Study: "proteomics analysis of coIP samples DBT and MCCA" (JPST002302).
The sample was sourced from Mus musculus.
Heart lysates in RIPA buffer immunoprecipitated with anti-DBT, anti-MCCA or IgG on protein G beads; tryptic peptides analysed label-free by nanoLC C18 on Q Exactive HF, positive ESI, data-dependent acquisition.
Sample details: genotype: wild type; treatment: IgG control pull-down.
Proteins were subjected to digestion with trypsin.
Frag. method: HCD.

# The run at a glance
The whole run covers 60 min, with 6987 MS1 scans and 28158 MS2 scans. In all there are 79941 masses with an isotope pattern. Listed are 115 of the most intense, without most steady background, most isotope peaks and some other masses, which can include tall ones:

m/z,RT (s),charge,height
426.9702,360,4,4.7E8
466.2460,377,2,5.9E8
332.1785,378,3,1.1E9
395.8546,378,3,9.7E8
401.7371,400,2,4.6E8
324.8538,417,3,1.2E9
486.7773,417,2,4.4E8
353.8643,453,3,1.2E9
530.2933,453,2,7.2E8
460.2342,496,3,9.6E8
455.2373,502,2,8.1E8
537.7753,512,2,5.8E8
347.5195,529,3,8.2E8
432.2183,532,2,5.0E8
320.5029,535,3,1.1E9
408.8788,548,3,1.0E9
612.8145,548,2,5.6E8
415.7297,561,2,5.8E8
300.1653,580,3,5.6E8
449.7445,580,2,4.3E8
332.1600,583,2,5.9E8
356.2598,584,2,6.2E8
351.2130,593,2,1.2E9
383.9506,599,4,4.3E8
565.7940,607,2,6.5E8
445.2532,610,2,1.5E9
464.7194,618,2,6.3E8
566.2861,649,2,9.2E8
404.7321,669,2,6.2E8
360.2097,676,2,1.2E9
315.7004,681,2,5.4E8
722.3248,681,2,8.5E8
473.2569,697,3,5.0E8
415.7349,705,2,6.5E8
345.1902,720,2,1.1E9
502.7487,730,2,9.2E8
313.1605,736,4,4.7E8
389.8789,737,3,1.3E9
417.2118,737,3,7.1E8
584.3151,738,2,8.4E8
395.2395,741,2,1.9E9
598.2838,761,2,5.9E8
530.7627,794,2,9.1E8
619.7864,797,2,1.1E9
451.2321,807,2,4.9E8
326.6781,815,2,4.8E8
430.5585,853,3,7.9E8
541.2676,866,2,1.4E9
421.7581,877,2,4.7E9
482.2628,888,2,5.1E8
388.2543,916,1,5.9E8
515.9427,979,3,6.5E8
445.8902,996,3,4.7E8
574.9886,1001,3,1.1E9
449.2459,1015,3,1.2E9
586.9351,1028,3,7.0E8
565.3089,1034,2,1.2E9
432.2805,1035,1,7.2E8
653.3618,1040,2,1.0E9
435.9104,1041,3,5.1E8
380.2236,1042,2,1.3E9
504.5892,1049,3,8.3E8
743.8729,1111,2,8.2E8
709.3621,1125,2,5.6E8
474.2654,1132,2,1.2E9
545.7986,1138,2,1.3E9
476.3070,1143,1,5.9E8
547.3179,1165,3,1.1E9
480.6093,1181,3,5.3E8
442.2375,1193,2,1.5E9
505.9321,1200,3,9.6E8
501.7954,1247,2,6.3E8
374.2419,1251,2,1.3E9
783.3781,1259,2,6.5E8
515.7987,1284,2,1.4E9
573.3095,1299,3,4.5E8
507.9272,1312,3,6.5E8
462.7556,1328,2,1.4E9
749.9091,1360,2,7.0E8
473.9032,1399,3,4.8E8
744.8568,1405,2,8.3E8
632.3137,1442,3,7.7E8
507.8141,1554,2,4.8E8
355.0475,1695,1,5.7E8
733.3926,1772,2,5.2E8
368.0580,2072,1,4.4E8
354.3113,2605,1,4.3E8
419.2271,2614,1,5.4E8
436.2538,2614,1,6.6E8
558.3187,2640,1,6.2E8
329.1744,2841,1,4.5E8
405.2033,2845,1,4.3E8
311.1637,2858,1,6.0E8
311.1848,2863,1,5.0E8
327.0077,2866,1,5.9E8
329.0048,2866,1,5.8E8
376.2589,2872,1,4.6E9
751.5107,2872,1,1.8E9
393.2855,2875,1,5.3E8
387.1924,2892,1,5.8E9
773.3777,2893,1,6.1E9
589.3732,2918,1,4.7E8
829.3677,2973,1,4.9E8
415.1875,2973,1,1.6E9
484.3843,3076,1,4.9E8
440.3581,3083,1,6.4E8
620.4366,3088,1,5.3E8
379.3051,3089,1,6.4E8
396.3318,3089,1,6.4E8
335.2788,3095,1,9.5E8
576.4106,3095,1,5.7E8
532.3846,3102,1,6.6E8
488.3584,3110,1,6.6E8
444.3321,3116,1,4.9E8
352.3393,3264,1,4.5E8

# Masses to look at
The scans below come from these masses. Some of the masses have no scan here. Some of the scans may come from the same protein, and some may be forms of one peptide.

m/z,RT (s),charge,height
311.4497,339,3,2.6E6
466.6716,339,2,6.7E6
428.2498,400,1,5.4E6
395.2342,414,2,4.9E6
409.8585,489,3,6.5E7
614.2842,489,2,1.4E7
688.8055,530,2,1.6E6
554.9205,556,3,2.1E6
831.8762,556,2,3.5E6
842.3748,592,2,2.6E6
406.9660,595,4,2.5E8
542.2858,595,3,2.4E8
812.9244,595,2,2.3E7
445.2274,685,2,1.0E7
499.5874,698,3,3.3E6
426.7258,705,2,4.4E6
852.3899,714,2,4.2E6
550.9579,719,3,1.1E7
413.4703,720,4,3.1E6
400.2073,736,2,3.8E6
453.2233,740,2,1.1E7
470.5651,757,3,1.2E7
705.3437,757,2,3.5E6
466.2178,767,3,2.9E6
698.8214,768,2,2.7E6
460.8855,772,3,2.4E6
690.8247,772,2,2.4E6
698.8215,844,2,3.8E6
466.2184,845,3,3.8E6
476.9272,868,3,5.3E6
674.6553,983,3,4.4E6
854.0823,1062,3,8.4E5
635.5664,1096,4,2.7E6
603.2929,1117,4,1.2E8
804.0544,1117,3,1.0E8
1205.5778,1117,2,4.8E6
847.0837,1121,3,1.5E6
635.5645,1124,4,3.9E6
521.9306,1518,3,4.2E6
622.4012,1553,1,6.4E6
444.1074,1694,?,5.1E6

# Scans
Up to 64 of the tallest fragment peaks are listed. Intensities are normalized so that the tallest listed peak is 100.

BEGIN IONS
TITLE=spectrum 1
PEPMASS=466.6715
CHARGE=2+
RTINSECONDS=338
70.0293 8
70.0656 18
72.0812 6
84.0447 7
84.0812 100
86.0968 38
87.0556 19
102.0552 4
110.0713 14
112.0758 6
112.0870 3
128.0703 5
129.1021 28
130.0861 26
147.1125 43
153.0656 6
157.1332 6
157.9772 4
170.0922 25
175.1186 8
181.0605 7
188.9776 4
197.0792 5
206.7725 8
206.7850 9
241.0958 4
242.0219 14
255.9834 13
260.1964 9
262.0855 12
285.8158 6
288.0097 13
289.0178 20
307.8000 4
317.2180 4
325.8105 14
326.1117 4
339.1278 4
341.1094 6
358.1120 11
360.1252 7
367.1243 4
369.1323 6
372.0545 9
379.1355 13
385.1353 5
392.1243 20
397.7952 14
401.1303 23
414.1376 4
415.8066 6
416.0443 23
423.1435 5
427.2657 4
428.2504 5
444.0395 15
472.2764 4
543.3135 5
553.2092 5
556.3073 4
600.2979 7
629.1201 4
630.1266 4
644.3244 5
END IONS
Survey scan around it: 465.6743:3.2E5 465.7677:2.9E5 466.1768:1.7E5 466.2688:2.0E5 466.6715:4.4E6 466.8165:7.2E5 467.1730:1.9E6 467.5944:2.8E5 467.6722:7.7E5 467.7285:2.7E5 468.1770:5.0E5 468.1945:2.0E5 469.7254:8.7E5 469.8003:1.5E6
Rank 1: NM(+15.99)EQTIK + an iron(III) ion in place of three protons (+52.911 Da) (site open)
Confidence in the match: 0.90
Fragment ions:
84.0447 → immonium Q-NH3
84.0812 → immonium K-NH3
86.0968 → immonium L/I
87.0556 → a1
129.1021 → y1-H2O
130.0861 → y1-NH3
147.1125 → y1
260.1964 → y2
262.0855 → b2
401.1303 → y6-NH3²⁺
416.0443 → a3
444.0395 → b3
472.2764 → y4-NH3

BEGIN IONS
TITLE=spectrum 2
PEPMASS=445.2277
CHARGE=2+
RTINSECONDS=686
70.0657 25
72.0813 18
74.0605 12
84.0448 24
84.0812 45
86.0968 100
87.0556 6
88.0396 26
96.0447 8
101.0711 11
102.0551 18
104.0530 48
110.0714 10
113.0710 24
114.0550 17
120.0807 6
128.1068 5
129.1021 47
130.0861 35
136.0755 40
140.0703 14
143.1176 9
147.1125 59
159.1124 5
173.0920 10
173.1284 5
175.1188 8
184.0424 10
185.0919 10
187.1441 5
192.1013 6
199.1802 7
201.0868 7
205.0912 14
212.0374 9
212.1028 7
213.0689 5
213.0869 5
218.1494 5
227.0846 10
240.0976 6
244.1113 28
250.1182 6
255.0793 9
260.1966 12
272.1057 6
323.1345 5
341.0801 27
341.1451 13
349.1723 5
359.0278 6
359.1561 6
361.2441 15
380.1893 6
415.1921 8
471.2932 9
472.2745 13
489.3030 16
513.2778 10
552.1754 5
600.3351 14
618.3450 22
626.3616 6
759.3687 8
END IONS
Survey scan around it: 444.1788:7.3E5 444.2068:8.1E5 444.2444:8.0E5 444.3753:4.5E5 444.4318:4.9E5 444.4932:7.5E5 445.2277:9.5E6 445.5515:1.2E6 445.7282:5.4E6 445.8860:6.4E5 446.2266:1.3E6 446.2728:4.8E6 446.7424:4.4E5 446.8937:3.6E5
Rank 1: (+26.02)-NMEQTIK
Confidence in the match: 0.85
Not ruled out: another sequence or form (confidence 0.15)
Fragment ions:
74.0605 → immonium T
84.0448 → immonium E-H2O
84.0812 → immonium K-NH3
86.0968 → immonium L/I
87.0556 → immonium N
101.0711 → immonium Q
102.0551 → immonium E
104.0530 → immonium M
113.0710 → a1
129.1021 → y1-H2O
130.0861 → y1-NH3
147.1125 → y1
244.1113 → a2
255.0793 → b2-NH3
260.1966 → y2
272.1057 → b2
341.1451 → internal EQT-H2O
359.1561 → internal EQT
361.2441 → y3
471.2932 → y4-H2O
472.2745 → y4-NH3
489.3030 → y4
600.3351 → y5-H2O
618.3450 → y5

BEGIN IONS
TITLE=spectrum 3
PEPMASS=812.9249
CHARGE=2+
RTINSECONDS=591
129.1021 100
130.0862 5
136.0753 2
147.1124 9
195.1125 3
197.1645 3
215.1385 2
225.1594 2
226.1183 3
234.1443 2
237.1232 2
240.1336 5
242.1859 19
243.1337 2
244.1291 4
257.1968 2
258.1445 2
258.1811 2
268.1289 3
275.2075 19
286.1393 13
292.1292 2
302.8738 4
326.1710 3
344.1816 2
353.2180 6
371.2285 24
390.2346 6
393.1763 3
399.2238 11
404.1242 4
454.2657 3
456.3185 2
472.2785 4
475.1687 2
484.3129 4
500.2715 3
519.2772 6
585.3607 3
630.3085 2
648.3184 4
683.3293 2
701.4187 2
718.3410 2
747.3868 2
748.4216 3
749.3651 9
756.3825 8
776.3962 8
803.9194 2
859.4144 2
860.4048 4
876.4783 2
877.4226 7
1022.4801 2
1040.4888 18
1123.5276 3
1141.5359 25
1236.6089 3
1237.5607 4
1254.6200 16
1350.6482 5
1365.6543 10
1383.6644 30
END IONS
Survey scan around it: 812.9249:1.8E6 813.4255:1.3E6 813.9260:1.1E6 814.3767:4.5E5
Rank 1: IKELTYQTEEDKK
Confidence in the match: 0.99
Fragment ions:
129.1021 → y1-H2O
130.0862 → y1-NH3
136.0753 → immonium Y
147.1124 → y1
215.1385 → internal LT
225.1594 → b2-NH3
240.1336 → internal KE-H2O
242.1859 → b2
243.1337 → internal EL
244.1291 → internal DK
257.1968 → y2-H2O
258.1445 → internal KE
258.1811 → y2-NH3
275.2075 → y2
292.1292 → internal YQ
326.1710 → internal ELT-H2O
344.1816 → internal ELT
353.2180 → b3-H2O
371.2285 → b3
390.2346 → y3
393.1763 → internal TYQ
456.3185 → a4
472.2785 → internal KELT
475.1687 → internal TEED
484.3129 → b4
519.2772 → y4
585.3607 → b5
630.3085 → y5-H2O
648.3184 → y5
683.3293 → y11-H2O²⁺
748.4216 → b6
749.3651 → y6
756.3825 → y12²⁺
803.9194 → p-H2O²⁺
859.4144 → y7-H2O
860.4048 → y7-NH3
876.4783 → b7
877.4226 → y7
1022.4801 → y8-H2O
1040.4888 → y8
1123.5276 → y9-H2O
1141.5359 → y9
1236.6089 → y10-H2O
1254.6200 → y10
1350.6482 → b11
1365.6543 → y11-H2O
1383.6644 → y11

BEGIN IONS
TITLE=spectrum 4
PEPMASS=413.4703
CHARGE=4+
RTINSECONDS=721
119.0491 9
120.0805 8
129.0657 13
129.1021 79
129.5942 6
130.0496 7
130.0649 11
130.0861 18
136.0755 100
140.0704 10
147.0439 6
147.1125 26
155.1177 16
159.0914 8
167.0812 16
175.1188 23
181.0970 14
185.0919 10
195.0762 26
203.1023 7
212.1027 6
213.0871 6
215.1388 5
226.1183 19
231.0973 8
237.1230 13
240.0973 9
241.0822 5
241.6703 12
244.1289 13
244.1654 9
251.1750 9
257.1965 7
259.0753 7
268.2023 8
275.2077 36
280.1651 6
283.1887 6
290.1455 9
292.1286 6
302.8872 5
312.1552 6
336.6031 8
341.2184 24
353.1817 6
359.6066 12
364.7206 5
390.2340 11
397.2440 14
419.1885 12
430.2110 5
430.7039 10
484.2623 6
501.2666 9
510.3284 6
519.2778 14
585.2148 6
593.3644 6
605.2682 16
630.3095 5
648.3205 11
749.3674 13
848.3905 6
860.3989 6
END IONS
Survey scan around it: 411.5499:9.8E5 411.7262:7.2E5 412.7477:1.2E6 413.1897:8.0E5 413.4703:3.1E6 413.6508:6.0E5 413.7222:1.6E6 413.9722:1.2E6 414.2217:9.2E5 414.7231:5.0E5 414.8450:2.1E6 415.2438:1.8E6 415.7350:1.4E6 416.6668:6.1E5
Compared with scan 3, the neutral mass is about 26.02 Da heavier. Shared peaks include scan 3's y1, y2, y3, y4, y5 and y6. Shifted by that mass: scan 3's b2 to 268.2023, b3 to 397.2440, b4 to 510.3284.
Rank 1: (+26.02)-IKELTYQTEEDKK
Confidence in the match: 0.85
Not ruled out: another sequence or form (confidence 0.15)
Fragment ions:
129.1021 → y1-H2O
129.5942 → y2-NH3²⁺
130.0861 → y1-NH3
136.0755 → immonium Y
147.1125 → y1
251.1750 → b2-NH3
257.1965 → y2-H2O
268.2023 → b2
275.2077 → y2
390.2340 → y3
397.2440 → b3
430.2110 → y7-H2O²⁺
430.7039 → y7-NH3²⁺
501.2666 → y4-H2O
510.3284 → b4
519.2778 → y4
593.3644 → b5-H2O
630.3095 → y5-H2O
648.3205 → y5
749.3674 → y6
860.3989 → y7-NH3

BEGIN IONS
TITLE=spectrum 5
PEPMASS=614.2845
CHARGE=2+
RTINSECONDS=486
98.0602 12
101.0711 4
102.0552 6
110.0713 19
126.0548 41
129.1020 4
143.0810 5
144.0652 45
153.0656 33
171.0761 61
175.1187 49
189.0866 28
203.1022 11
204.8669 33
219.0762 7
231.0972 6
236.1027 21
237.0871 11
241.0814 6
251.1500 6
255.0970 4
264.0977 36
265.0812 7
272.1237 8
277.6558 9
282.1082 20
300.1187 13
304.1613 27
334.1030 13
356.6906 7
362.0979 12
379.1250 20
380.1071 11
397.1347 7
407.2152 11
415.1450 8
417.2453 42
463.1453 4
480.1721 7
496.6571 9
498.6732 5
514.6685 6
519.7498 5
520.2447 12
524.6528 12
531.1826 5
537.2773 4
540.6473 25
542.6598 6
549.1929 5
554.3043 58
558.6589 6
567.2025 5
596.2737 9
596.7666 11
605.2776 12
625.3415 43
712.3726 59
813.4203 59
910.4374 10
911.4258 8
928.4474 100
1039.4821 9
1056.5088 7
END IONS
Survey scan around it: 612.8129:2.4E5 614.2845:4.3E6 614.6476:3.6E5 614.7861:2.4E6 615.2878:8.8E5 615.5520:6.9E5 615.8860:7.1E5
Rank 1: (+42.01)-EQDTSAHLER
Confidence in the match: 0.85
Not ruled out: another sequence or form (confidence 0.15)
Fragment ions:
101.0711 → immonium Q
102.0552 → immonium E
110.0713 → immonium H
144.0652 → a1
171.0761 → internal TS-H2O
175.1187 → y1
189.0866 → internal TS
251.1500 → internal HL
272.1237 → a2
282.1082 → b2-H2O
300.1187 → b2
304.1613 → y2
356.6906 → y6²⁺
397.1347 → b3-H2O
407.2152 → y7²⁺
415.1450 → b3
417.2453 → y3
519.7498 → y9-H2O²⁺
520.2447 → y9-NH3²⁺
537.2773 → y4-NH3
554.3043 → y4
605.2776 → p-H2O²⁺
625.3415 → y5
712.3726 → y6
813.4203 → y7
910.4374 → y8-H2O
911.4258 → y8-NH3
928.4474 → y8
1039.4821 → y9-NH3
1056.5088 → y9

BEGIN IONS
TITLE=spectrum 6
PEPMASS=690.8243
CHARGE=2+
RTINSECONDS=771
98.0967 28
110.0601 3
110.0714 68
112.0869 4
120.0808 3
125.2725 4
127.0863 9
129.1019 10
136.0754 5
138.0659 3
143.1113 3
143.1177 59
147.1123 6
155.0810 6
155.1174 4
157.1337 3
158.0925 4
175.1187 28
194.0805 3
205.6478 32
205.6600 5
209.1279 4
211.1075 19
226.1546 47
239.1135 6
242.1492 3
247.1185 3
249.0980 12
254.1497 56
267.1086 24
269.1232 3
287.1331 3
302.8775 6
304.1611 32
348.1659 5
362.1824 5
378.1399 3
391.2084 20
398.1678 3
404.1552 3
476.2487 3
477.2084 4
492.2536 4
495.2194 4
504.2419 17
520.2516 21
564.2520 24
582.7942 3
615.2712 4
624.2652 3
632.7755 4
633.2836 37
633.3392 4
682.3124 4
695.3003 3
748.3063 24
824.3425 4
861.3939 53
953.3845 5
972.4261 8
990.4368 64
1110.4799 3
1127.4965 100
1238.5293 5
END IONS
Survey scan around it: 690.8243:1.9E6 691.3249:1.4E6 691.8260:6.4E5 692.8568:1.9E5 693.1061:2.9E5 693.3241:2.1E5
Rank 1: (+26.02)-VQHELDEAEER
Confidence in the match: 0.90
Fragment ions:
98.0967 → a1
110.0714 → immonium H
112.0869 → immonium R-NH3
158.0925 → y1-NH3
175.1187 → y1
226.1546 → a2
239.1135 → internal HE-CO
249.0980 → internal HE-H2O
254.1497 → b2
267.1086 → internal HE
287.1331 → y2-NH3
304.1611 → y2
391.2084 → b3
492.2536 → a4
495.2194 → internal HELD
504.2419 → y4
520.2516 → b4
564.2520 → y9²⁺
615.2712 → y5-H2O
633.2836 → y5
633.3392 → b5
682.3124 → p-NH3²⁺
748.3063 → y6
861.3939 → y7
972.4261 → y8-H2O
990.4368 → y8
1127.4965 → y9
1238.5293 → y10-NH3

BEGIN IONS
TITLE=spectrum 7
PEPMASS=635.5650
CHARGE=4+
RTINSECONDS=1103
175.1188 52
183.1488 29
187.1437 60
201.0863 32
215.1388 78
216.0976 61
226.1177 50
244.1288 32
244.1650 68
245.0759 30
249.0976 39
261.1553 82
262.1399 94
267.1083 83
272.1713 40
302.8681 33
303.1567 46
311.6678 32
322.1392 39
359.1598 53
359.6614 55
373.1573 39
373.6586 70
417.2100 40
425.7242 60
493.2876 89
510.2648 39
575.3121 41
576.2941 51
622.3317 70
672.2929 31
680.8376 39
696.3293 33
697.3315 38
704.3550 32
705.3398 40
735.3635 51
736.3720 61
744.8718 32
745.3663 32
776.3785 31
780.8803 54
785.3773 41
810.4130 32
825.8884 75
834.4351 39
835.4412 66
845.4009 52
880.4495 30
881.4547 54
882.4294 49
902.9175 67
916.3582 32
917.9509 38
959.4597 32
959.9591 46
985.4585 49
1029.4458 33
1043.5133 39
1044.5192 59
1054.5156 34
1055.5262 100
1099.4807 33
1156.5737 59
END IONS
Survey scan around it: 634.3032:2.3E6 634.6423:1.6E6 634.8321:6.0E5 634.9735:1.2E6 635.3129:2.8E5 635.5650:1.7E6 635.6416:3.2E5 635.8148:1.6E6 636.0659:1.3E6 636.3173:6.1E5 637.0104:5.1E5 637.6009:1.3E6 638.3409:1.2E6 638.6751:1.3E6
Rank 1: KVQHELDEAEERADIAESQ(+0.98)VNK
Confidence in the match: 0.70
Not ruled out: KVQHELDEAEERADIAESQVN(+0.98)K (confidence 0.25)
These differ only in where the modification sits.
Fragment ions, assuming the first:
244.1288 → y2-NH3
261.1553 → y2
303.1567 → b5-NH3²⁺
311.6678 → b5²⁺
417.2100 → b7-NH3²⁺
425.7242 → b7²⁺
493.2876 → b4
576.2941 → y5
622.3317 → b5
680.8376 → y12²⁺
705.3398 → y6
745.3663 → y13²⁺
776.3785 → y7
780.8803 → y14²⁺
825.8884 → b14²⁺
845.4009 → y15²⁺
882.4294 → b15²⁺
902.9175 → y16²⁺
917.9509 → b16²⁺
959.4597 → y17²⁺
959.9591 → y17²⁺ iso1

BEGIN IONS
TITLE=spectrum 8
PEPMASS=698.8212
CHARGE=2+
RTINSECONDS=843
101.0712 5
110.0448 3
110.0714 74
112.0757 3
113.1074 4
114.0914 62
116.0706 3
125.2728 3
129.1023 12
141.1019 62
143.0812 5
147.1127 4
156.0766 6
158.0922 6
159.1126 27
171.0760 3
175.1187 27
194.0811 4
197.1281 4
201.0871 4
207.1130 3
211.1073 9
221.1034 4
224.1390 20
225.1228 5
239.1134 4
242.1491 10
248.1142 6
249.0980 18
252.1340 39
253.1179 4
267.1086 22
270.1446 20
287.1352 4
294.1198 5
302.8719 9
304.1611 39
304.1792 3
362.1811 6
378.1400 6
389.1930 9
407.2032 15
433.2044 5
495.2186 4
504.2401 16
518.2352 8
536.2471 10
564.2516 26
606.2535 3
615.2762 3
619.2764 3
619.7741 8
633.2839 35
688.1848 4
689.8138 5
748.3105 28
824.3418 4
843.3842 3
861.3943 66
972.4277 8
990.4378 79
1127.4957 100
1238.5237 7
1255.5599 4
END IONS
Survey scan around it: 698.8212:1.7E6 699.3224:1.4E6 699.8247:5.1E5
Relative to scan 6, this peptide measures about 15.99 Da heavier. Recurring here: that scan's y2, y4, y5, y6, y7, y8, y9 and y9²⁺. Shifted by that mass: that scan's b2 to 270.1446, b3 to 407.2032, b4 to 536.2471.
Rank 1: (+42.01)-VQHELDEAEER
Confidence in the match: 0.85
Not ruled out: another sequence or form (confidence 0.15)
Fragment ions:
101.0712 → immonium Q
110.0714 → immonium H
114.0914 → a1
158.0922 → y1-NH3
175.1187 → y1
201.0871 → internal EA
239.1134 → internal HE-CO
242.1491 → a2
249.0980 → internal HE-H2O
252.1340 → b2-H2O
253.1179 → b2-NH3
267.1086 → internal HE
270.1446 → b2
287.1352 → y2-NH3
304.1611 → y2
389.1930 → b3-H2O
407.2032 → b3
433.2044 → y3
495.2186 → internal HELD
504.2401 → y4
518.2352 → b4-H2O
536.2471 → b4
564.2516 → y9²⁺
615.2762 → y5-H2O
619.2764 → y10-H2O²⁺
633.2839 → y5
689.8138 → p-H2O²⁺
748.3105 → y6
843.3842 → y7-H2O
861.3943 → y7
972.4277 → y8-H2O
990.4378 → y8
1127.4957 → y9
1238.5237 → y10-NH3
1255.5599 → y10

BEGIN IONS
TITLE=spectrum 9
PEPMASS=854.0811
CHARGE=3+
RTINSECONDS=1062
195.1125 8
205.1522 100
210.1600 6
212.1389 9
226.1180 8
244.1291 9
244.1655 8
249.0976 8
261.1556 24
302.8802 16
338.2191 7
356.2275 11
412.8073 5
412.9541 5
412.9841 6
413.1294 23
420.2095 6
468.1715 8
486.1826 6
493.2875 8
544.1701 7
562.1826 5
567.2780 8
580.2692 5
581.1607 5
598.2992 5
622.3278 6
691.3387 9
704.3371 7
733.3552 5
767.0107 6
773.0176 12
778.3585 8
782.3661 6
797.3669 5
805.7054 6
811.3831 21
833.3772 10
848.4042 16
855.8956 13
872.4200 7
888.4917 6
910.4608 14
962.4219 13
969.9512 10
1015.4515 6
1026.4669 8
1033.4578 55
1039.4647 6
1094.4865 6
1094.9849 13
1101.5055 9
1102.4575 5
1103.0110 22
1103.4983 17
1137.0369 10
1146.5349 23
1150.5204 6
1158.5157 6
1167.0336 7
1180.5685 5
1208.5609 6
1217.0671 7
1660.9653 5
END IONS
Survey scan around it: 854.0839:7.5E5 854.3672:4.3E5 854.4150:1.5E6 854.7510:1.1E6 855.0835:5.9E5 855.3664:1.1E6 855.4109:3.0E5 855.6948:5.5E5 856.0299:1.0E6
Rank 1: KVQHELDEAEERADIAESQVNK with a sodium ion in place of a proton (+21.982 Da); the site is not settled
Confidence in the match: 0.40
Not ruled out: another sequence or form (confidence 0.60)
Fragment ions:
210.1600 → b2-H2O
244.1291 → y2-NH3
261.1556 → y2
338.2191 → b3-H2O
356.2275 → b3
493.2875 → b4
622.3278 → b5
691.3387 → y12²⁺
778.3585 → y20³⁺
782.3661 → y14-H2O²⁺
797.3669 → y7
811.3831 → y21³⁺
848.4042 → p-NH3³⁺
855.8956 → y15²⁺
910.4608 → y8
969.9512 → y17²⁺
1094.4865 → y19-NH3²⁺
1094.9849 → y19-NH3²⁺ iso1
1103.0110 → y19²⁺
1150.5204 → b20²⁺
1158.5157 → y20-NH3²⁺
1167.0336 → y20²⁺

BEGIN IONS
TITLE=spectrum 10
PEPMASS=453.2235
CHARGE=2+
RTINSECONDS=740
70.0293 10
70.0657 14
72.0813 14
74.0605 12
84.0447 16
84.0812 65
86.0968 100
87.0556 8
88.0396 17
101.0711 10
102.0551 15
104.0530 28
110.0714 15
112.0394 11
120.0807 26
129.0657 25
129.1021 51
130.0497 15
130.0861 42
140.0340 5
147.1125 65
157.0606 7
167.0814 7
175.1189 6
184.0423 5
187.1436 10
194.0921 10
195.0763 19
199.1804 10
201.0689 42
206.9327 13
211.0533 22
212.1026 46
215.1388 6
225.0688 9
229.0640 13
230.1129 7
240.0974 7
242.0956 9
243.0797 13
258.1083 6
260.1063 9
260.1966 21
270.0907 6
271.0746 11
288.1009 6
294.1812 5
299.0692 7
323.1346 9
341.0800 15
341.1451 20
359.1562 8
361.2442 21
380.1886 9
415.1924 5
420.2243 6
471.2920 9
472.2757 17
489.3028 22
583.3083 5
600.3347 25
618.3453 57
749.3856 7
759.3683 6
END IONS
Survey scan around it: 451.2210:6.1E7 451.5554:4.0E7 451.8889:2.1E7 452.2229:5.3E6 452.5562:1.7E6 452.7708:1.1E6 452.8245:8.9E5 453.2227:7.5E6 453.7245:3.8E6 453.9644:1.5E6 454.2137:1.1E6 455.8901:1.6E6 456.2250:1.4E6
Compared with scan 2, this peptide measures about 15.99 Da heavier. Recurring here: that scan's y1, y2, y3, y4 and y5. Moved by the same mass: that scan's b2 to 288.1009.
Rank 1: (+42.01)-NMEQTIK
Confidence in the match: 0.80
Not ruled out: another sequence or form (confidence 0.20)
Fragment ions:
74.0605 → immonium T
84.0447 → immonium E-H2O
84.0812 → immonium K-NH3
86.0968 → immonium L/I
87.0556 → immonium N
101.0711 → immonium Q
102.0551 → immonium E
104.0530 → immonium M
129.0657 → a1
129.1021 → y1-H2O
130.0861 → y1-NH3
147.1125 → y1
157.0606 → b1
187.1436 → internal TI-CO
212.1026 → internal QT-H2O
215.1388 → internal TI
230.1129 → internal QT
240.0974 → internal EQ-H2O
258.1083 → internal EQ
260.1063 → a2
260.1966 → y2
270.0907 → b2-H2O
271.0746 → b2-NH3
288.1009 → b2
341.1451 → internal EQT-H2O
359.1562 → internal EQT
361.2442 → y3
471.2920 → y4-H2O
472.2757 → y4-NH3
489.3028 → y4
600.3347 → y5-H2O
618.3453 → y5
749.3856 → y6

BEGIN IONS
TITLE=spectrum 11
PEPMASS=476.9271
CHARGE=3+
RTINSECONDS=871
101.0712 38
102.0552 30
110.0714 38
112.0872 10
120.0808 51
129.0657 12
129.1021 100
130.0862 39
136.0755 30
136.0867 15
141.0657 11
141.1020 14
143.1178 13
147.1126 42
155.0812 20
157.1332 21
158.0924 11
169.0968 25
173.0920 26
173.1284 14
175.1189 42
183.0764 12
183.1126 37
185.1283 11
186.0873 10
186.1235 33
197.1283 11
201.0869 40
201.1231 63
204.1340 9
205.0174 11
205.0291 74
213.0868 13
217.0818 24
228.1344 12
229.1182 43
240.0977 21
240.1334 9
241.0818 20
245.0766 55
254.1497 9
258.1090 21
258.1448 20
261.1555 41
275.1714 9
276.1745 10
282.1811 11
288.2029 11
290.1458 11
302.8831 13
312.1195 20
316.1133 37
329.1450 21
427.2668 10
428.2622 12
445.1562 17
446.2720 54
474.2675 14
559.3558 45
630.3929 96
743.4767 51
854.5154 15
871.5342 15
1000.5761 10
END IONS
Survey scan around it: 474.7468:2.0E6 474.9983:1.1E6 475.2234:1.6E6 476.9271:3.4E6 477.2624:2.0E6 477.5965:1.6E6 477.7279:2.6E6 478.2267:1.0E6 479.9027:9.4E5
Rank 1: LDEAEQLALK(+57.02)GGK
Confidence in the match: 0.45
Not ruled out: LDEAEQIALK(+57.02)GGK (confidence 0.45)
The sequence fits with Ile and with Leu.
Fragment ions, assuming the first:
101.0712 → immonium Q
102.0552 → immonium E
129.1021 → y1-H2O
130.0862 → y1-NH3
147.1126 → y1
186.1235 → y2-H2O
201.1231 → a2
204.1340 → y2
229.1182 → b2
261.1555 → y3
316.1133 → internal DEA
329.1450 → internal AEQ
427.2668 → internal ALK(+57.02)G
428.2622 → y4-H2O
445.1562 → internal DEAE
446.2720 → y4
559.3558 → y5
630.3929 → y6
743.4767 → y7
854.5154 → y8-NH3
871.5342 → y8
1000.5761 → y9

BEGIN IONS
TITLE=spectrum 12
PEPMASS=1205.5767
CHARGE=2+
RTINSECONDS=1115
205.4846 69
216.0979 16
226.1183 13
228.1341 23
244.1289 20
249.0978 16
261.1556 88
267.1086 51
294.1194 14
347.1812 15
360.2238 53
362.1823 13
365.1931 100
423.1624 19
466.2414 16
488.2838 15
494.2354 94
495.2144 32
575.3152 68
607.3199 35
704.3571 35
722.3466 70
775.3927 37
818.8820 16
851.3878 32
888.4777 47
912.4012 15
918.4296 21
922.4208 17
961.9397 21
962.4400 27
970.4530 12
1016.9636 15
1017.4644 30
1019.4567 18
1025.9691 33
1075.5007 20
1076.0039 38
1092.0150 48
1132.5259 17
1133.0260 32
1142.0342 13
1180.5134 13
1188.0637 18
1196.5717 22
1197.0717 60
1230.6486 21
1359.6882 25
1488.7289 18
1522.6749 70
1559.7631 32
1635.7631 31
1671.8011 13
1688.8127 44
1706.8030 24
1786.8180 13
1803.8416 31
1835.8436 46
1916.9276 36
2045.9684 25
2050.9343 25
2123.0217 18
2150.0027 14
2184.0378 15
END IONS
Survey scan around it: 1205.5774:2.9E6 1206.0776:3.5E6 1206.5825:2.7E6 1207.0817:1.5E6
Rank 1: VQHELDEAEERADIAESQVNK
Confidence in the match: 0.99
Fragment ions:
216.0979 → internal SQ
228.1341 → b2
244.1289 → y2-NH3
249.0978 → internal HE-H2O
261.1556 → y2
267.1086 → internal HE
347.1812 → b3-H2O
360.2238 → y3
365.1931 → b3
466.2414 → a4
488.2838 → y4
494.2354 → b4
575.3152 → y5
607.3199 → b5
704.3571 → y6
722.3466 → b6
775.3927 → y7
851.3878 → b7
888.4777 → y8
918.4296 → b16²⁺
922.4208 → b8
961.9397 → b17²⁺
962.4400 → b17²⁺ iso1
1016.9636 → b18-H2O²⁺
1017.4644 → b18-NH3²⁺
1025.9691 → b18²⁺
1075.5007 → b19²⁺
1076.0039 → b19²⁺ iso1
1092.0150 → y19²⁺
1132.5259 → b20²⁺
1133.0260 → b20²⁺ iso1
1180.5134 → b10
1196.5717 → p-H2O²⁺
1197.0717 → p-NH3²⁺
1230.6486 → y11
1359.6882 → y12
1488.7289 → y13
1522.6749 → b13
1559.7631 → y14
1635.7631 → b14
1688.8127 → y15
1706.8030 → b15
1786.8180 → y16-NH3
1803.8416 → y16
1835.8436 → b16
1916.9276 → y17
2045.9684 → y18
2050.9343 → b18
2150.0027 → b19

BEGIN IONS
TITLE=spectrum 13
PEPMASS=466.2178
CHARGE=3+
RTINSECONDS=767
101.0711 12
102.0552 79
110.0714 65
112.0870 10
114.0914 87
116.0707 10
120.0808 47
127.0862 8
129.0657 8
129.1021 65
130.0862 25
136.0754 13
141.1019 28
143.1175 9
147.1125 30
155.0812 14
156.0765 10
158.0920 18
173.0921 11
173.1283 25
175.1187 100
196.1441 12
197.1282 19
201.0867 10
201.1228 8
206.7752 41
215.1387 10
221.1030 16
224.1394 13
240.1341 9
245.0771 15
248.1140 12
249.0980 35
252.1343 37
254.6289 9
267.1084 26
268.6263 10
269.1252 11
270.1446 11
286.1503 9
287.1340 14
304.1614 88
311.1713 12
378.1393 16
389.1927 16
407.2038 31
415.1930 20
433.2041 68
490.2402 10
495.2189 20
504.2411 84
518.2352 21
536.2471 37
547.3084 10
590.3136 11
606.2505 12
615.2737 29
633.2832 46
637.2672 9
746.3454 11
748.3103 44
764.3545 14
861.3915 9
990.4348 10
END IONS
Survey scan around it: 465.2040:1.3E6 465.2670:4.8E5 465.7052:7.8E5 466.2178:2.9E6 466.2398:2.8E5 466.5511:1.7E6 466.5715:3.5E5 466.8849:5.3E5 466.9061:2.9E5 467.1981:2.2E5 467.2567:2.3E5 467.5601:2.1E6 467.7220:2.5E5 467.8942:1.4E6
The same neutral mass as scan 8, in a different charge state. Shared peaks include that scan's y1, y2, y3, y4, y5, y6, y7 and y8.
Rank 1: (+42.01)-VQHELDEAEER
Confidence in the match: 0.90
Fragment ions:
101.0711 → immonium Q
102.0552 → immonium E
110.0714 → immonium H
112.0870 → immonium R-NH3
114.0914 → a1
158.0920 → y1-NH3
173.0921 → internal EA-CO
175.1187 → y1
201.0867 → internal EA
245.0771 → internal DE
249.0980 → internal HE-H2O
252.1343 → b2-H2O
267.1084 → internal HE
268.6263 → b4²⁺
270.1446 → b2
286.1503 → y2-H2O
287.1340 → y2-NH3
304.1614 → y2
389.1927 → b3-H2O
407.2038 → b3
415.1930 → y3-H2O
433.2041 → y3
495.2189 → internal HELD
504.2411 → y4
518.2352 → b4-H2O
536.2471 → b4
615.2737 → y5-H2O
633.2832 → y5
746.3454 → b6-H2O
748.3103 → y6
764.3545 → b6
861.3915 → y7
990.4348 → y8

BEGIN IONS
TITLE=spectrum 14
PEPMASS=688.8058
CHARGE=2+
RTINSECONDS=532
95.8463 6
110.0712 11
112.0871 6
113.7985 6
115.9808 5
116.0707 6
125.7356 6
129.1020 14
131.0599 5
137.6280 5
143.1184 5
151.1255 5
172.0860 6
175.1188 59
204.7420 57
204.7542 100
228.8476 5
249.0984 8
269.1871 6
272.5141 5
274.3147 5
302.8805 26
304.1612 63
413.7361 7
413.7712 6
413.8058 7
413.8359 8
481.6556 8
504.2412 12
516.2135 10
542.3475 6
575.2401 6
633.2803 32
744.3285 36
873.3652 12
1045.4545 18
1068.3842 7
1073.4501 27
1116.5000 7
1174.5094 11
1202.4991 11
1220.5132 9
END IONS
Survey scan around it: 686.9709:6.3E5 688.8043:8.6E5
Against scan 6, this peptide measures about 4.04 Da lighter. Shared peaks include that scan's y1, y2, y4 and y5. Shifted by that mass: that scan's b4 to 516.2135.
Rank 1: VQHELDEAEER, carrying a sodium ion in place of a proton (+21.982 Da) at an undetermined site
Confidence in the match: 0.90
Fragment ions:
110.0712 → immonium H
112.0871 → immonium R-NH3
175.1188 → y1
304.1612 → y2
504.2412 → y4
516.2135 → b4
575.2401 → y9²⁺
633.2803 → y5
744.3285 → b6
873.3652 → b7
1045.4545 → a9
1073.4501 → b9
1202.4991 → b10

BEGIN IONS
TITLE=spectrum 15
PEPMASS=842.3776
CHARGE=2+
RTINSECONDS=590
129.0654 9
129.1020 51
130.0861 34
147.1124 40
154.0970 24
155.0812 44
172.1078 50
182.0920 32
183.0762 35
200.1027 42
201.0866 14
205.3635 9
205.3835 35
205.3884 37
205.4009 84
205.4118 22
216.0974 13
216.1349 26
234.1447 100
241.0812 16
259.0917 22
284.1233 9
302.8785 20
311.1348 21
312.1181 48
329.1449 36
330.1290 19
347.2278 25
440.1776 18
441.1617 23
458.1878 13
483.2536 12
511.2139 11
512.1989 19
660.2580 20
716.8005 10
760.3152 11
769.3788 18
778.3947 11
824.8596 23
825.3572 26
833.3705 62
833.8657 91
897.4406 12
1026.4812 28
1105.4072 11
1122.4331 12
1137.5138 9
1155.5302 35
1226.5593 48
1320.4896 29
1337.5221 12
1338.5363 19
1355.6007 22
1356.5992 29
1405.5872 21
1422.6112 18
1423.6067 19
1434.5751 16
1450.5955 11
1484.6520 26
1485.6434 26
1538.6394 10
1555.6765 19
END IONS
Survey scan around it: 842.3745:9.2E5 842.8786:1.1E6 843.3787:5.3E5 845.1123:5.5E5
Rank 1: no reliable match

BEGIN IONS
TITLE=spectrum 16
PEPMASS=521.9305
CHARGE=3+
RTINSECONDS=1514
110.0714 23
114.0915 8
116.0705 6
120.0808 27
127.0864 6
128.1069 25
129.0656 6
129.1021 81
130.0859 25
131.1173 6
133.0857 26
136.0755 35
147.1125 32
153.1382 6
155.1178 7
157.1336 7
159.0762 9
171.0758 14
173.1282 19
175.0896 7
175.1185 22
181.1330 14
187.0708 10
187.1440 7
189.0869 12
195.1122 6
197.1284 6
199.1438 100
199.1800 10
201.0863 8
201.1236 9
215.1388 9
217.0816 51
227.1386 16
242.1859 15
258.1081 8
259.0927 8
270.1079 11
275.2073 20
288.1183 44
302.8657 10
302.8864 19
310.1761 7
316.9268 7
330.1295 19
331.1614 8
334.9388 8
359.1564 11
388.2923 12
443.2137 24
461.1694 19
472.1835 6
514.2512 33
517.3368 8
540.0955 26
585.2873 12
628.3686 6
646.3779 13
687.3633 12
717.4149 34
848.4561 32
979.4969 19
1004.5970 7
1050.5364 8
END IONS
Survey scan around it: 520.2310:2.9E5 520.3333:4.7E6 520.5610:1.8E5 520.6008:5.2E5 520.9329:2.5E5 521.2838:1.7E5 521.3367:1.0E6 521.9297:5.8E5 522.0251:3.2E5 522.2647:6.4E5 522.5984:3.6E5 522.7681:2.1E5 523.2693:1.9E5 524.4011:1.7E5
Rank 1: (+42.01)-AITDAAMMAEELKK
Confidence in the match: 0.90
Fragment ions:
129.1021 → y1-H2O
130.0859 → y1-NH3
147.1125 → y1
199.1438 → a2
227.1386 → b2
258.1081 → internal DAA
270.1079 → internal TDA-H2O
275.2073 → y2
288.1183 → internal TDA
310.1761 → b3-H2O
330.1295 → internal AEE
359.1564 → internal TDAA
388.2923 → y3
443.2137 → b4
461.1694 → internal MAEE
514.2512 → b5
517.3368 → y4
585.2873 → b6
628.3686 → y5-H2O
646.3779 → y5
717.4149 → y6
848.4561 → y7
979.4969 → y8
1050.5364 → y9

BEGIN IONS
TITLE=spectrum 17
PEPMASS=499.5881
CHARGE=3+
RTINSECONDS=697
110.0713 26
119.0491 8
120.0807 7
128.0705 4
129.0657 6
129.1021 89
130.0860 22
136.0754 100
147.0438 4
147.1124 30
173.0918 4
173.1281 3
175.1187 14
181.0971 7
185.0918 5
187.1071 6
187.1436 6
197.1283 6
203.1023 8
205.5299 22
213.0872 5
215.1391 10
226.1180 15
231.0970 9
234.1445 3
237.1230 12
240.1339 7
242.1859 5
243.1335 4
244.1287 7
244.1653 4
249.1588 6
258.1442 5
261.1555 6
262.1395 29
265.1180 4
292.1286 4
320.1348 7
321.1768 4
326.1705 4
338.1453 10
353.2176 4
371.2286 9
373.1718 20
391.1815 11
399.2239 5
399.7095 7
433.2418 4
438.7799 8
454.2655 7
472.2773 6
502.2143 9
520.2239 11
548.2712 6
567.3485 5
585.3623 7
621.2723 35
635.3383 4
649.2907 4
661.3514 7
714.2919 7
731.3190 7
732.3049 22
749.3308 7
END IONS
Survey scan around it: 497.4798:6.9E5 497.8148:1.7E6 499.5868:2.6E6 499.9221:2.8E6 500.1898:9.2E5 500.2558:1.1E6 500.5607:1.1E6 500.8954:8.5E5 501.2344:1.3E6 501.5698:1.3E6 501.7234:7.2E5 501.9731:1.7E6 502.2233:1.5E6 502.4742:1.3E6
Compared with scan 3, the neutral mass is about 128.09 Da lighter. Shared peaks include scan 3's b2, b3, b5 and y1. Moved by the same mass: scan 3's y3 to 262.1395 (y2 here), y4 to 391.1815 (y3 here), y5 to 520.2239 (y4 here), y6 to 621.2723 (y5 here), y7 to 749.3308 (y6 here).
Rank 1: IKELTYQTEEDK
Confidence in the match: 0.98
Fragment ions:
129.1021 → y1-H2O
130.0860 → y1-NH3
136.0754 → immonium Y
147.1124 → y1
187.1436 → internal LT-CO
197.1283 → internal LT-H2O
203.1023 → internal TE-CO
213.0872 → internal TE-H2O
215.1391 → internal LT
231.0970 → internal TE
234.1445 → b4-NH3²⁺
237.1230 → internal TY-CO
240.1339 → internal KE-H2O
242.1859 → b2
243.1335 → internal EL
244.1287 → y2-H2O
258.1442 → internal KE
262.1395 → y2
265.1180 → internal TY
292.1286 → internal YQ
353.2176 → b3-H2O
371.2286 → b3
373.1718 → y3-H2O
391.1815 → y3
472.2773 → internal KELT
502.2143 → y4-H2O
520.2239 → y4
567.3485 → b5-H2O
585.3623 → b5
621.2723 → y5
731.3190 → y6-H2O
732.3049 → y6-NH3
749.3308 → y6

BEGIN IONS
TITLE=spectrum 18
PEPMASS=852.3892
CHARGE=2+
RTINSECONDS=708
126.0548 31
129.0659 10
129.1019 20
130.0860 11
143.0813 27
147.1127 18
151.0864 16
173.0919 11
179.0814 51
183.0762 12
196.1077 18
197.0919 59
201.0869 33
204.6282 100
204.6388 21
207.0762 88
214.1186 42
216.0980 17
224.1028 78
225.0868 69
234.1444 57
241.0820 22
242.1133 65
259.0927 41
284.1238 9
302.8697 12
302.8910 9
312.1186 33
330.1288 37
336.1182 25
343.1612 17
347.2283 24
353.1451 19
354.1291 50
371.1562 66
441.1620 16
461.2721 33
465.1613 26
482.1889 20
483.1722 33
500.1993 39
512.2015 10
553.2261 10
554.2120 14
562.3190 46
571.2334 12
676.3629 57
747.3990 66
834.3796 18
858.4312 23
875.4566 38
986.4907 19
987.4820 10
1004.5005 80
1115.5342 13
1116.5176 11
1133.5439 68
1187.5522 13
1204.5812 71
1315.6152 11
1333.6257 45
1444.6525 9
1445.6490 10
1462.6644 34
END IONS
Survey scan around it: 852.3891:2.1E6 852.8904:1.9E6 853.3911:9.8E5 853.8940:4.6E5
Rank 1: none found

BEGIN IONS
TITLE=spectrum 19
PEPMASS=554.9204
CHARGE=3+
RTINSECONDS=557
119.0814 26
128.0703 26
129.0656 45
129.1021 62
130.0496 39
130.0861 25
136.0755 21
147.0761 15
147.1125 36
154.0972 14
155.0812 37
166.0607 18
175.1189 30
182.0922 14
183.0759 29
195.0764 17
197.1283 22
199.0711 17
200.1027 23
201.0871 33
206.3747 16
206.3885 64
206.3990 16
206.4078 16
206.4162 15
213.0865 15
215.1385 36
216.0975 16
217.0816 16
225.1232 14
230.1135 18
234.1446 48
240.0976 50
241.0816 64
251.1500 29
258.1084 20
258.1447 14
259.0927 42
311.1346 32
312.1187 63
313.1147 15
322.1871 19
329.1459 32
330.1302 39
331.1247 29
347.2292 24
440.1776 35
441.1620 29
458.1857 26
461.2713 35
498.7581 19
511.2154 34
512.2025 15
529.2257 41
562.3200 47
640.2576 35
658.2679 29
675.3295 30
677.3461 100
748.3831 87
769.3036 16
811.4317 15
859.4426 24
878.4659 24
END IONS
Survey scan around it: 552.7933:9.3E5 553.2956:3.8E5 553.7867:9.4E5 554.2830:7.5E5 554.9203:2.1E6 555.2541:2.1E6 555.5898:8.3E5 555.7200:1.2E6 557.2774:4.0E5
Rank 1: QAEEAEEQAN(+0.98)TNLSK
Confidence in the match: 0.99
Fragment ions:
129.1021 → y1-H2O
130.0861 → y1-NH3
147.1125 → y1
182.0922 → b2-H2O
183.0759 → b2-NH3
199.0711 → internal N(+0.98)T-H2O
200.1027 → b2
201.0871 → internal AE
216.0975 → internal TN
217.0816 → internal N(+0.98)T
230.1135 → internal EQ-CO
234.1446 → y2
240.0976 → internal EQ-H2O
241.0816 → internal EE-H2O
258.1084 → internal EQ
259.0927 → internal EE
311.1346 → b3-H2O
312.1187 → b3-NH3
313.1147 → internal N(+0.98)TN-H2O
329.1459 → b3
330.1302 → internal AEE
331.1247 → internal N(+0.98)TN
347.2292 → y3
440.1776 → b4-H2O
441.1620 → b4-NH3
458.1857 → b4
461.2713 → y4
511.2154 → b5-H2O
512.2025 → b5-NH3
529.2257 → b5
562.3200 → y5
640.2576 → b6-H2O
658.2679 → b6
677.3461 → y6
748.3831 → y7
769.3036 → b7-H2O

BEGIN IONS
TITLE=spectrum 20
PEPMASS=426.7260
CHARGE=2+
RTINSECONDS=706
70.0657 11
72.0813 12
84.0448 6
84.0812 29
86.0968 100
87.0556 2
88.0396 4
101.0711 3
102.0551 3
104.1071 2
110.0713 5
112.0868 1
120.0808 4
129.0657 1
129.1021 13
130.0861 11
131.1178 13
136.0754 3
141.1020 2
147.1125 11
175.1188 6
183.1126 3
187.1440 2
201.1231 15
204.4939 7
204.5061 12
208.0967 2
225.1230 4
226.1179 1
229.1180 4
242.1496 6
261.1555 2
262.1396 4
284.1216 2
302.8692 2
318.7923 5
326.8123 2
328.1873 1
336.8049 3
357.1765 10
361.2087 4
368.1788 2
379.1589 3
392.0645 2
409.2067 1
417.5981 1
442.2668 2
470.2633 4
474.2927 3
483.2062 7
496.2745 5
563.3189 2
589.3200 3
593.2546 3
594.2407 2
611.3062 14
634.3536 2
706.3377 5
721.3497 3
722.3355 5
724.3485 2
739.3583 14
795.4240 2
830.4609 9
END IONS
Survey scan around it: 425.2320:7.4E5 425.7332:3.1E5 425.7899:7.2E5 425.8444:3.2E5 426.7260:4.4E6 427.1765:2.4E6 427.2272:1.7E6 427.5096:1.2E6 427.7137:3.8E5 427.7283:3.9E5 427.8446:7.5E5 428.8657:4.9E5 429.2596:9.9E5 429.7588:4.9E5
Rank 1: LQDLVDK with a sodium ion in place of a proton (+21.982 Da); the site is not settled
Confidence in the match: 0.90
Fragment ions:
72.0813 → immonium V
84.0448 → immonium Q-NH3
84.0812 → immonium K-NH3
86.0968 → immonium L/I
88.0396 → immonium D
101.0711 → immonium Q
129.1021 → y1-H2O
130.0861 → y1-NH3
147.1125 → y1
201.1231 → internal DL-CO
225.1230 → b2-NH3
229.1180 → internal DL
242.1496 → b2
284.1216 → y2
328.1873 → internal DLV
357.1765 → b3
442.2668 → a4
470.2633 → b4
496.2745 → y4
611.3062 → y5
706.3377 → b6
721.3497 → y6-H2O
722.3355 → y6-NH3
739.3583 → y6

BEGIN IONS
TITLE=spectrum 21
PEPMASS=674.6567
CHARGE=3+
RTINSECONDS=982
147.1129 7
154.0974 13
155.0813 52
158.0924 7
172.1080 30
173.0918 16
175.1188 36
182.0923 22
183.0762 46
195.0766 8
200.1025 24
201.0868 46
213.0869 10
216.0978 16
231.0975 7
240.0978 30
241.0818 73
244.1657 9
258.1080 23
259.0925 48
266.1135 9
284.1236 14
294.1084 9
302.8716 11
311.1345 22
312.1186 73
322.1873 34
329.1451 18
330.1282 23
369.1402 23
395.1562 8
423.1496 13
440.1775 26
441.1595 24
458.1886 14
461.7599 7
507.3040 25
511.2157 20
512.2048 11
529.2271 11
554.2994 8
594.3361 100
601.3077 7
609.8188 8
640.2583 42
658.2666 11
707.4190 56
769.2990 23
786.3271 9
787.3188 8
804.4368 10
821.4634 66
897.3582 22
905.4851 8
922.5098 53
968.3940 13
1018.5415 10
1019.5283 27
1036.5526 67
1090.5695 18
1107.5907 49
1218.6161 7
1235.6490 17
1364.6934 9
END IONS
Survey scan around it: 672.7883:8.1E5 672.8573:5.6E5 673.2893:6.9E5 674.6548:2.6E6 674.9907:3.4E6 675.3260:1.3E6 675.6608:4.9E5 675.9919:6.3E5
Relative to scan 19, this peptide measures about 359.21 Da heavier. Recurring here: that scan's b2, b3, b4, b5 and b6. Moved by the same mass: scan 19's y6 to 1036.5526 (y8 here), y7 to 1107.5907 (y9 here).
Rank 1: QAEEAEEQANTNLSK(+57.02)FR
Confidence in the match: 0.90
Fragment ions:
158.0924 → y1-NH3
172.1080 → a2
173.0918 → internal AE-CO
175.1188 → y1
182.0923 → b2-H2O
183.0762 → b2-NH3
200.1025 → b2
201.0868 → internal AE
216.0978 → internal NT
231.0975 → internal EE-CO
240.0978 → internal EQ-H2O
241.0818 → internal EE-H2O
258.1080 → internal EQ
259.0925 → internal EE
311.1345 → b3-H2O
312.1186 → b3-NH3
322.1873 → y2
329.1451 → b3
330.1282 → internal AEE
440.1775 → b4-H2O
441.1595 → b4-NH3
458.1886 → b4
461.7599 → y7²⁺
507.3040 → y3
511.2157 → b5-H2O
529.2271 → b5
554.2994 → y9²⁺
594.3361 → y4
609.8188 → y10-NH3²⁺
640.2583 → b6-H2O
658.2666 → b6
707.4190 → y5
769.2990 → b7-H2O
804.4368 → y6-NH3
821.4634 → y6
897.3582 → b8-H2O
905.4851 → y7-NH3
922.5098 → y7
968.3940 → b9-H2O
1018.5415 → y8-H2O
1019.5283 → y8-NH3
1036.5526 → y8
1090.5695 → y9-NH3
1107.5907 → y9
1218.6161 → y10-NH3
1235.6490 → y10
1364.6934 → y11

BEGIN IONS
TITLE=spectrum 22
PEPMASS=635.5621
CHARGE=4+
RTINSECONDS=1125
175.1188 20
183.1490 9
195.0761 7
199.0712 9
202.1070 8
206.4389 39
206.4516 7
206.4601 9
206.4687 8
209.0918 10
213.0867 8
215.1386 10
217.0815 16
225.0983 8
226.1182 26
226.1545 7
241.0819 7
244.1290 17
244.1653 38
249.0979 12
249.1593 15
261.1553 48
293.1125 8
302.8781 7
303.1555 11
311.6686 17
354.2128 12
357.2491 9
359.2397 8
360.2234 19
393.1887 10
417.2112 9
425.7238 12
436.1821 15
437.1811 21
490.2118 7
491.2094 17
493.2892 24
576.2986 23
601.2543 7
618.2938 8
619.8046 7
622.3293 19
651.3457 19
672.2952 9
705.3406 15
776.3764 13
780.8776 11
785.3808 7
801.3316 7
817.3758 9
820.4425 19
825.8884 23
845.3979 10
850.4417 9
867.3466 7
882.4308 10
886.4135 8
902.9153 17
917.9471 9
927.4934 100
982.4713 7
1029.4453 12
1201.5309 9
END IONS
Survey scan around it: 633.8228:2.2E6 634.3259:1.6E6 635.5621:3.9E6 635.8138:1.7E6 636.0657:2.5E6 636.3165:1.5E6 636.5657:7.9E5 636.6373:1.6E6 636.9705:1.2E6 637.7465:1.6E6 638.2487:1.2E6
Rank 1: KVQHELDEAEERADIAESQ(+0.98)VNK
Confidence in the match: 0.98
Fragment ions:
244.1290 → y2-NH3
261.1553 → y2
303.1555 → b5-NH3²⁺
311.6686 → b5²⁺
360.2234 → y3
417.2112 → b7-NH3²⁺
425.7238 → b7²⁺
493.2892 → b4
576.2986 → y5
622.3293 → b5
705.3406 → y6
776.3764 → y7
780.8776 → y14²⁺
817.3758 → b14-NH3²⁺
825.8884 → b14²⁺
845.3979 → y15²⁺
850.4417 → b7
882.4308 → b15²⁺
902.9153 → y16²⁺
917.9471 → b16²⁺
982.4713 → b17²⁺

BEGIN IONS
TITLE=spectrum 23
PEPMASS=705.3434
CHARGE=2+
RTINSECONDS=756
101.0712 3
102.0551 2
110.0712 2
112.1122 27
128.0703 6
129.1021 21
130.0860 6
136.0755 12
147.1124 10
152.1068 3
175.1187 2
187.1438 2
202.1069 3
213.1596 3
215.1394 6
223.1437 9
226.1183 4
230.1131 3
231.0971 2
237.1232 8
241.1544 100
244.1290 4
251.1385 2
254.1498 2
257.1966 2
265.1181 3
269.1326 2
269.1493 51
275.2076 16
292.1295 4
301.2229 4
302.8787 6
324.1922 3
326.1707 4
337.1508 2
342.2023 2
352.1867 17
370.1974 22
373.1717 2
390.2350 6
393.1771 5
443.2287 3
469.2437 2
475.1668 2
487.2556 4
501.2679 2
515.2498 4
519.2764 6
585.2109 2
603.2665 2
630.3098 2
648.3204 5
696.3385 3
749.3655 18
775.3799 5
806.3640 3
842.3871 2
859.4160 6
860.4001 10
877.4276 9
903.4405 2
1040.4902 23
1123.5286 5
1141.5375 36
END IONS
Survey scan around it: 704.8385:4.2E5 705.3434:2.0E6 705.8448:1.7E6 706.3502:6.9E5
Against scan 4, this peptide measures about 241.18 Da lighter. The peaks in common include that scan's y1, y2, y3, y4, y5 and y6. Shifted by that mass: that scan's b4 to 269.1493 (b2 here).
Rank 1: (+26.02)-ELTYQTEEDKK
Confidence in the match: 0.85
Not ruled out: another sequence or form (confidence 0.15)
Fragment ions:
101.0712 → immonium Q
102.0551 → immonium E
128.0703 → a1
129.1021 → y1-H2O
130.0860 → y1-NH3
136.0755 → immonium Y
147.1124 → y1
187.1438 → internal LT-CO
215.1394 → internal LT
230.1131 → internal QT
231.0971 → internal TE
237.1232 → internal TY-CO
241.1544 → a2
244.1290 → internal DK
251.1385 → b2-H2O
257.1966 → y2-H2O
265.1181 → internal TY
269.1493 → b2
275.2076 → y2
292.1295 → internal YQ
342.2023 → a3
352.1867 → b3-H2O
370.1974 → b3
373.1717 → internal EDK
390.2350 → y3
393.1771 → internal TYQ
475.1668 → internal TEED
501.2679 → y4-H2O
515.2498 → b4-H2O
519.2764 → y4
630.3098 → y5-H2O
648.3204 → y5
696.3385 → p-H2O²⁺
749.3655 → y6
859.4160 → y7-H2O
860.4001 → y7-NH3
877.4276 → y7
1040.4902 → y8
1123.5286 → y9-H2O
1141.5375 → y9

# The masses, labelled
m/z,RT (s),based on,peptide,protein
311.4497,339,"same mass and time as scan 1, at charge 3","NM(+15.99)EQTIK and an iron(III) ion in place of three protons (+52.911 Da), position not fixed by the fragments",Myh6 (or a close relative)
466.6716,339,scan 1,NM(+15.99)EQTIK with an iron(III) ion in place of three protons (+52.911 Da) (unlocalised),Myh6 (or a close relative)
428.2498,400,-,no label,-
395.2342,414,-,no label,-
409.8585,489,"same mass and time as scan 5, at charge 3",(+42.01)-EQDTSAHLER,Myh6 (or a close relative)
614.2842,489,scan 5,(+42.01)-EQDTSAHLER,Myh6 (or a close relative)
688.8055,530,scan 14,VQHELDEAEER + a sodium ion in place of a proton (+21.982 Da) (site open),Myh6 (or a close relative)
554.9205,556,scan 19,QAEEAEEQAN(+0.98)TNLSK,Myh6 (or a close relative)
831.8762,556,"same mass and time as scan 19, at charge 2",QAEEAEEQAN(+0.98)TNLSK,Myh6 (or a close relative)
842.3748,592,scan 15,no label,-
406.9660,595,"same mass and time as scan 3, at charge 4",IKELTYQTEEDKK,Myh6
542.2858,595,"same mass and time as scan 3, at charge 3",IKELTYQTEEDKK,Myh6
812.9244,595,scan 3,IKELTYQTEEDKK,Myh6
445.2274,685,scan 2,(+26.02)-NMEQTIK,Myh6 (or a close relative)
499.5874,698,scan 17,IKELTYQTEEDK,Myh6
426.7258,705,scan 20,LQDLVDK with a sodium ion in place of a proton (+21.982 Da) (unlocalised),Myh6 (or a close relative)
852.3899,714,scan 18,no label,-
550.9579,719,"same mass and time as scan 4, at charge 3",(+26.02)-IKELTYQTEEDKK,Myh6
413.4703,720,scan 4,(+26.02)-IKELTYQTEEDKK,Myh6
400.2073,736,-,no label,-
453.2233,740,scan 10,(+42.01)-NMEQTIK (uncertain),"Myh6 (or a close relative), if the peptide is right"
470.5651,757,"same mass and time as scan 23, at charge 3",(+26.02)-ELTYQTEEDKK,Myh6
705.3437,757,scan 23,(+26.02)-ELTYQTEEDKK,Myh6
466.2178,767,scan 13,(+42.01)-VQHELDEAEER,Myh6 (or a close relative)
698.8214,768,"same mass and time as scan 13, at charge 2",(+42.01)-VQHELDEAEER,Myh6 (or a close relative)
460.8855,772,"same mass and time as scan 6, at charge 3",(+26.02)-VQHELDEAEER,Myh6 (or a close relative)
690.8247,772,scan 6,(+26.02)-VQHELDEAEER,Myh6 (or a close relative)
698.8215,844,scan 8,(+42.01)-VQHELDEAEER,Myh6 (or a close relative)
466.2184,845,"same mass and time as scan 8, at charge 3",(+42.01)-VQHELDEAEER,Myh6 (or a close relative)
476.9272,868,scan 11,LDEAEQLALK(+57.02)GGK (I or L uncertain),Myh6 (or a close relative)
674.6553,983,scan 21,QAEEAEEQANTNLSK(+57.02)FR,Myh6 (or a close relative)
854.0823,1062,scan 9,KVQHELDEAEERADIAESQVNK with a sodium ion in place of a proton (+21.982 Da); the site is not settled (only a guess),"Myh6 (or a close relative), if the peptide is right"
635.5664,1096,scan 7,KVQHELDEAEERADIAESQ(+0.98)VNK (site uncertain),Myh6 (or a close relative)
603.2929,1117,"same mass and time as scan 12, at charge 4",VQHELDEAEERADIAESQVNK,Myh6 (or a close relative)
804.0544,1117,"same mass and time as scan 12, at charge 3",VQHELDEAEERADIAESQVNK,Myh6 (or a close relative)
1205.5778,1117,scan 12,VQHELDEAEERADIAESQVNK,Myh6 (or a close relative)
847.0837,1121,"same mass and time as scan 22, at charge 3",KVQHELDEAEERADIAESQ(+0.98)VNK,Myh6 (or a close relative)
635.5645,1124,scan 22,KVQHELDEAEERADIAESQ(+0.98)VNK,Myh6 (or a close relative)
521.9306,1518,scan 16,(+42.01)-AITDAAMMAEELKK,Myh6 (or a close relative)
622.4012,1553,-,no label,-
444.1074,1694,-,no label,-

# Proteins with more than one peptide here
- Scans 1, 2, 3, 4, 5, 6, 7, 8, 11, 12, 13, 14, 16, 17, 19, 20, 21, 22 and 23: 13 peptides of Myosin-6 (Myh6, Q02566). These scans cover residues 1760-1783, 1787-1793, 1799-1811, 1849-1861, 1866-1872 and 1883-1921 of its 1938 residues. 10 of the peptides could also come from a close relative. Scans 9 and 10 may belong here too.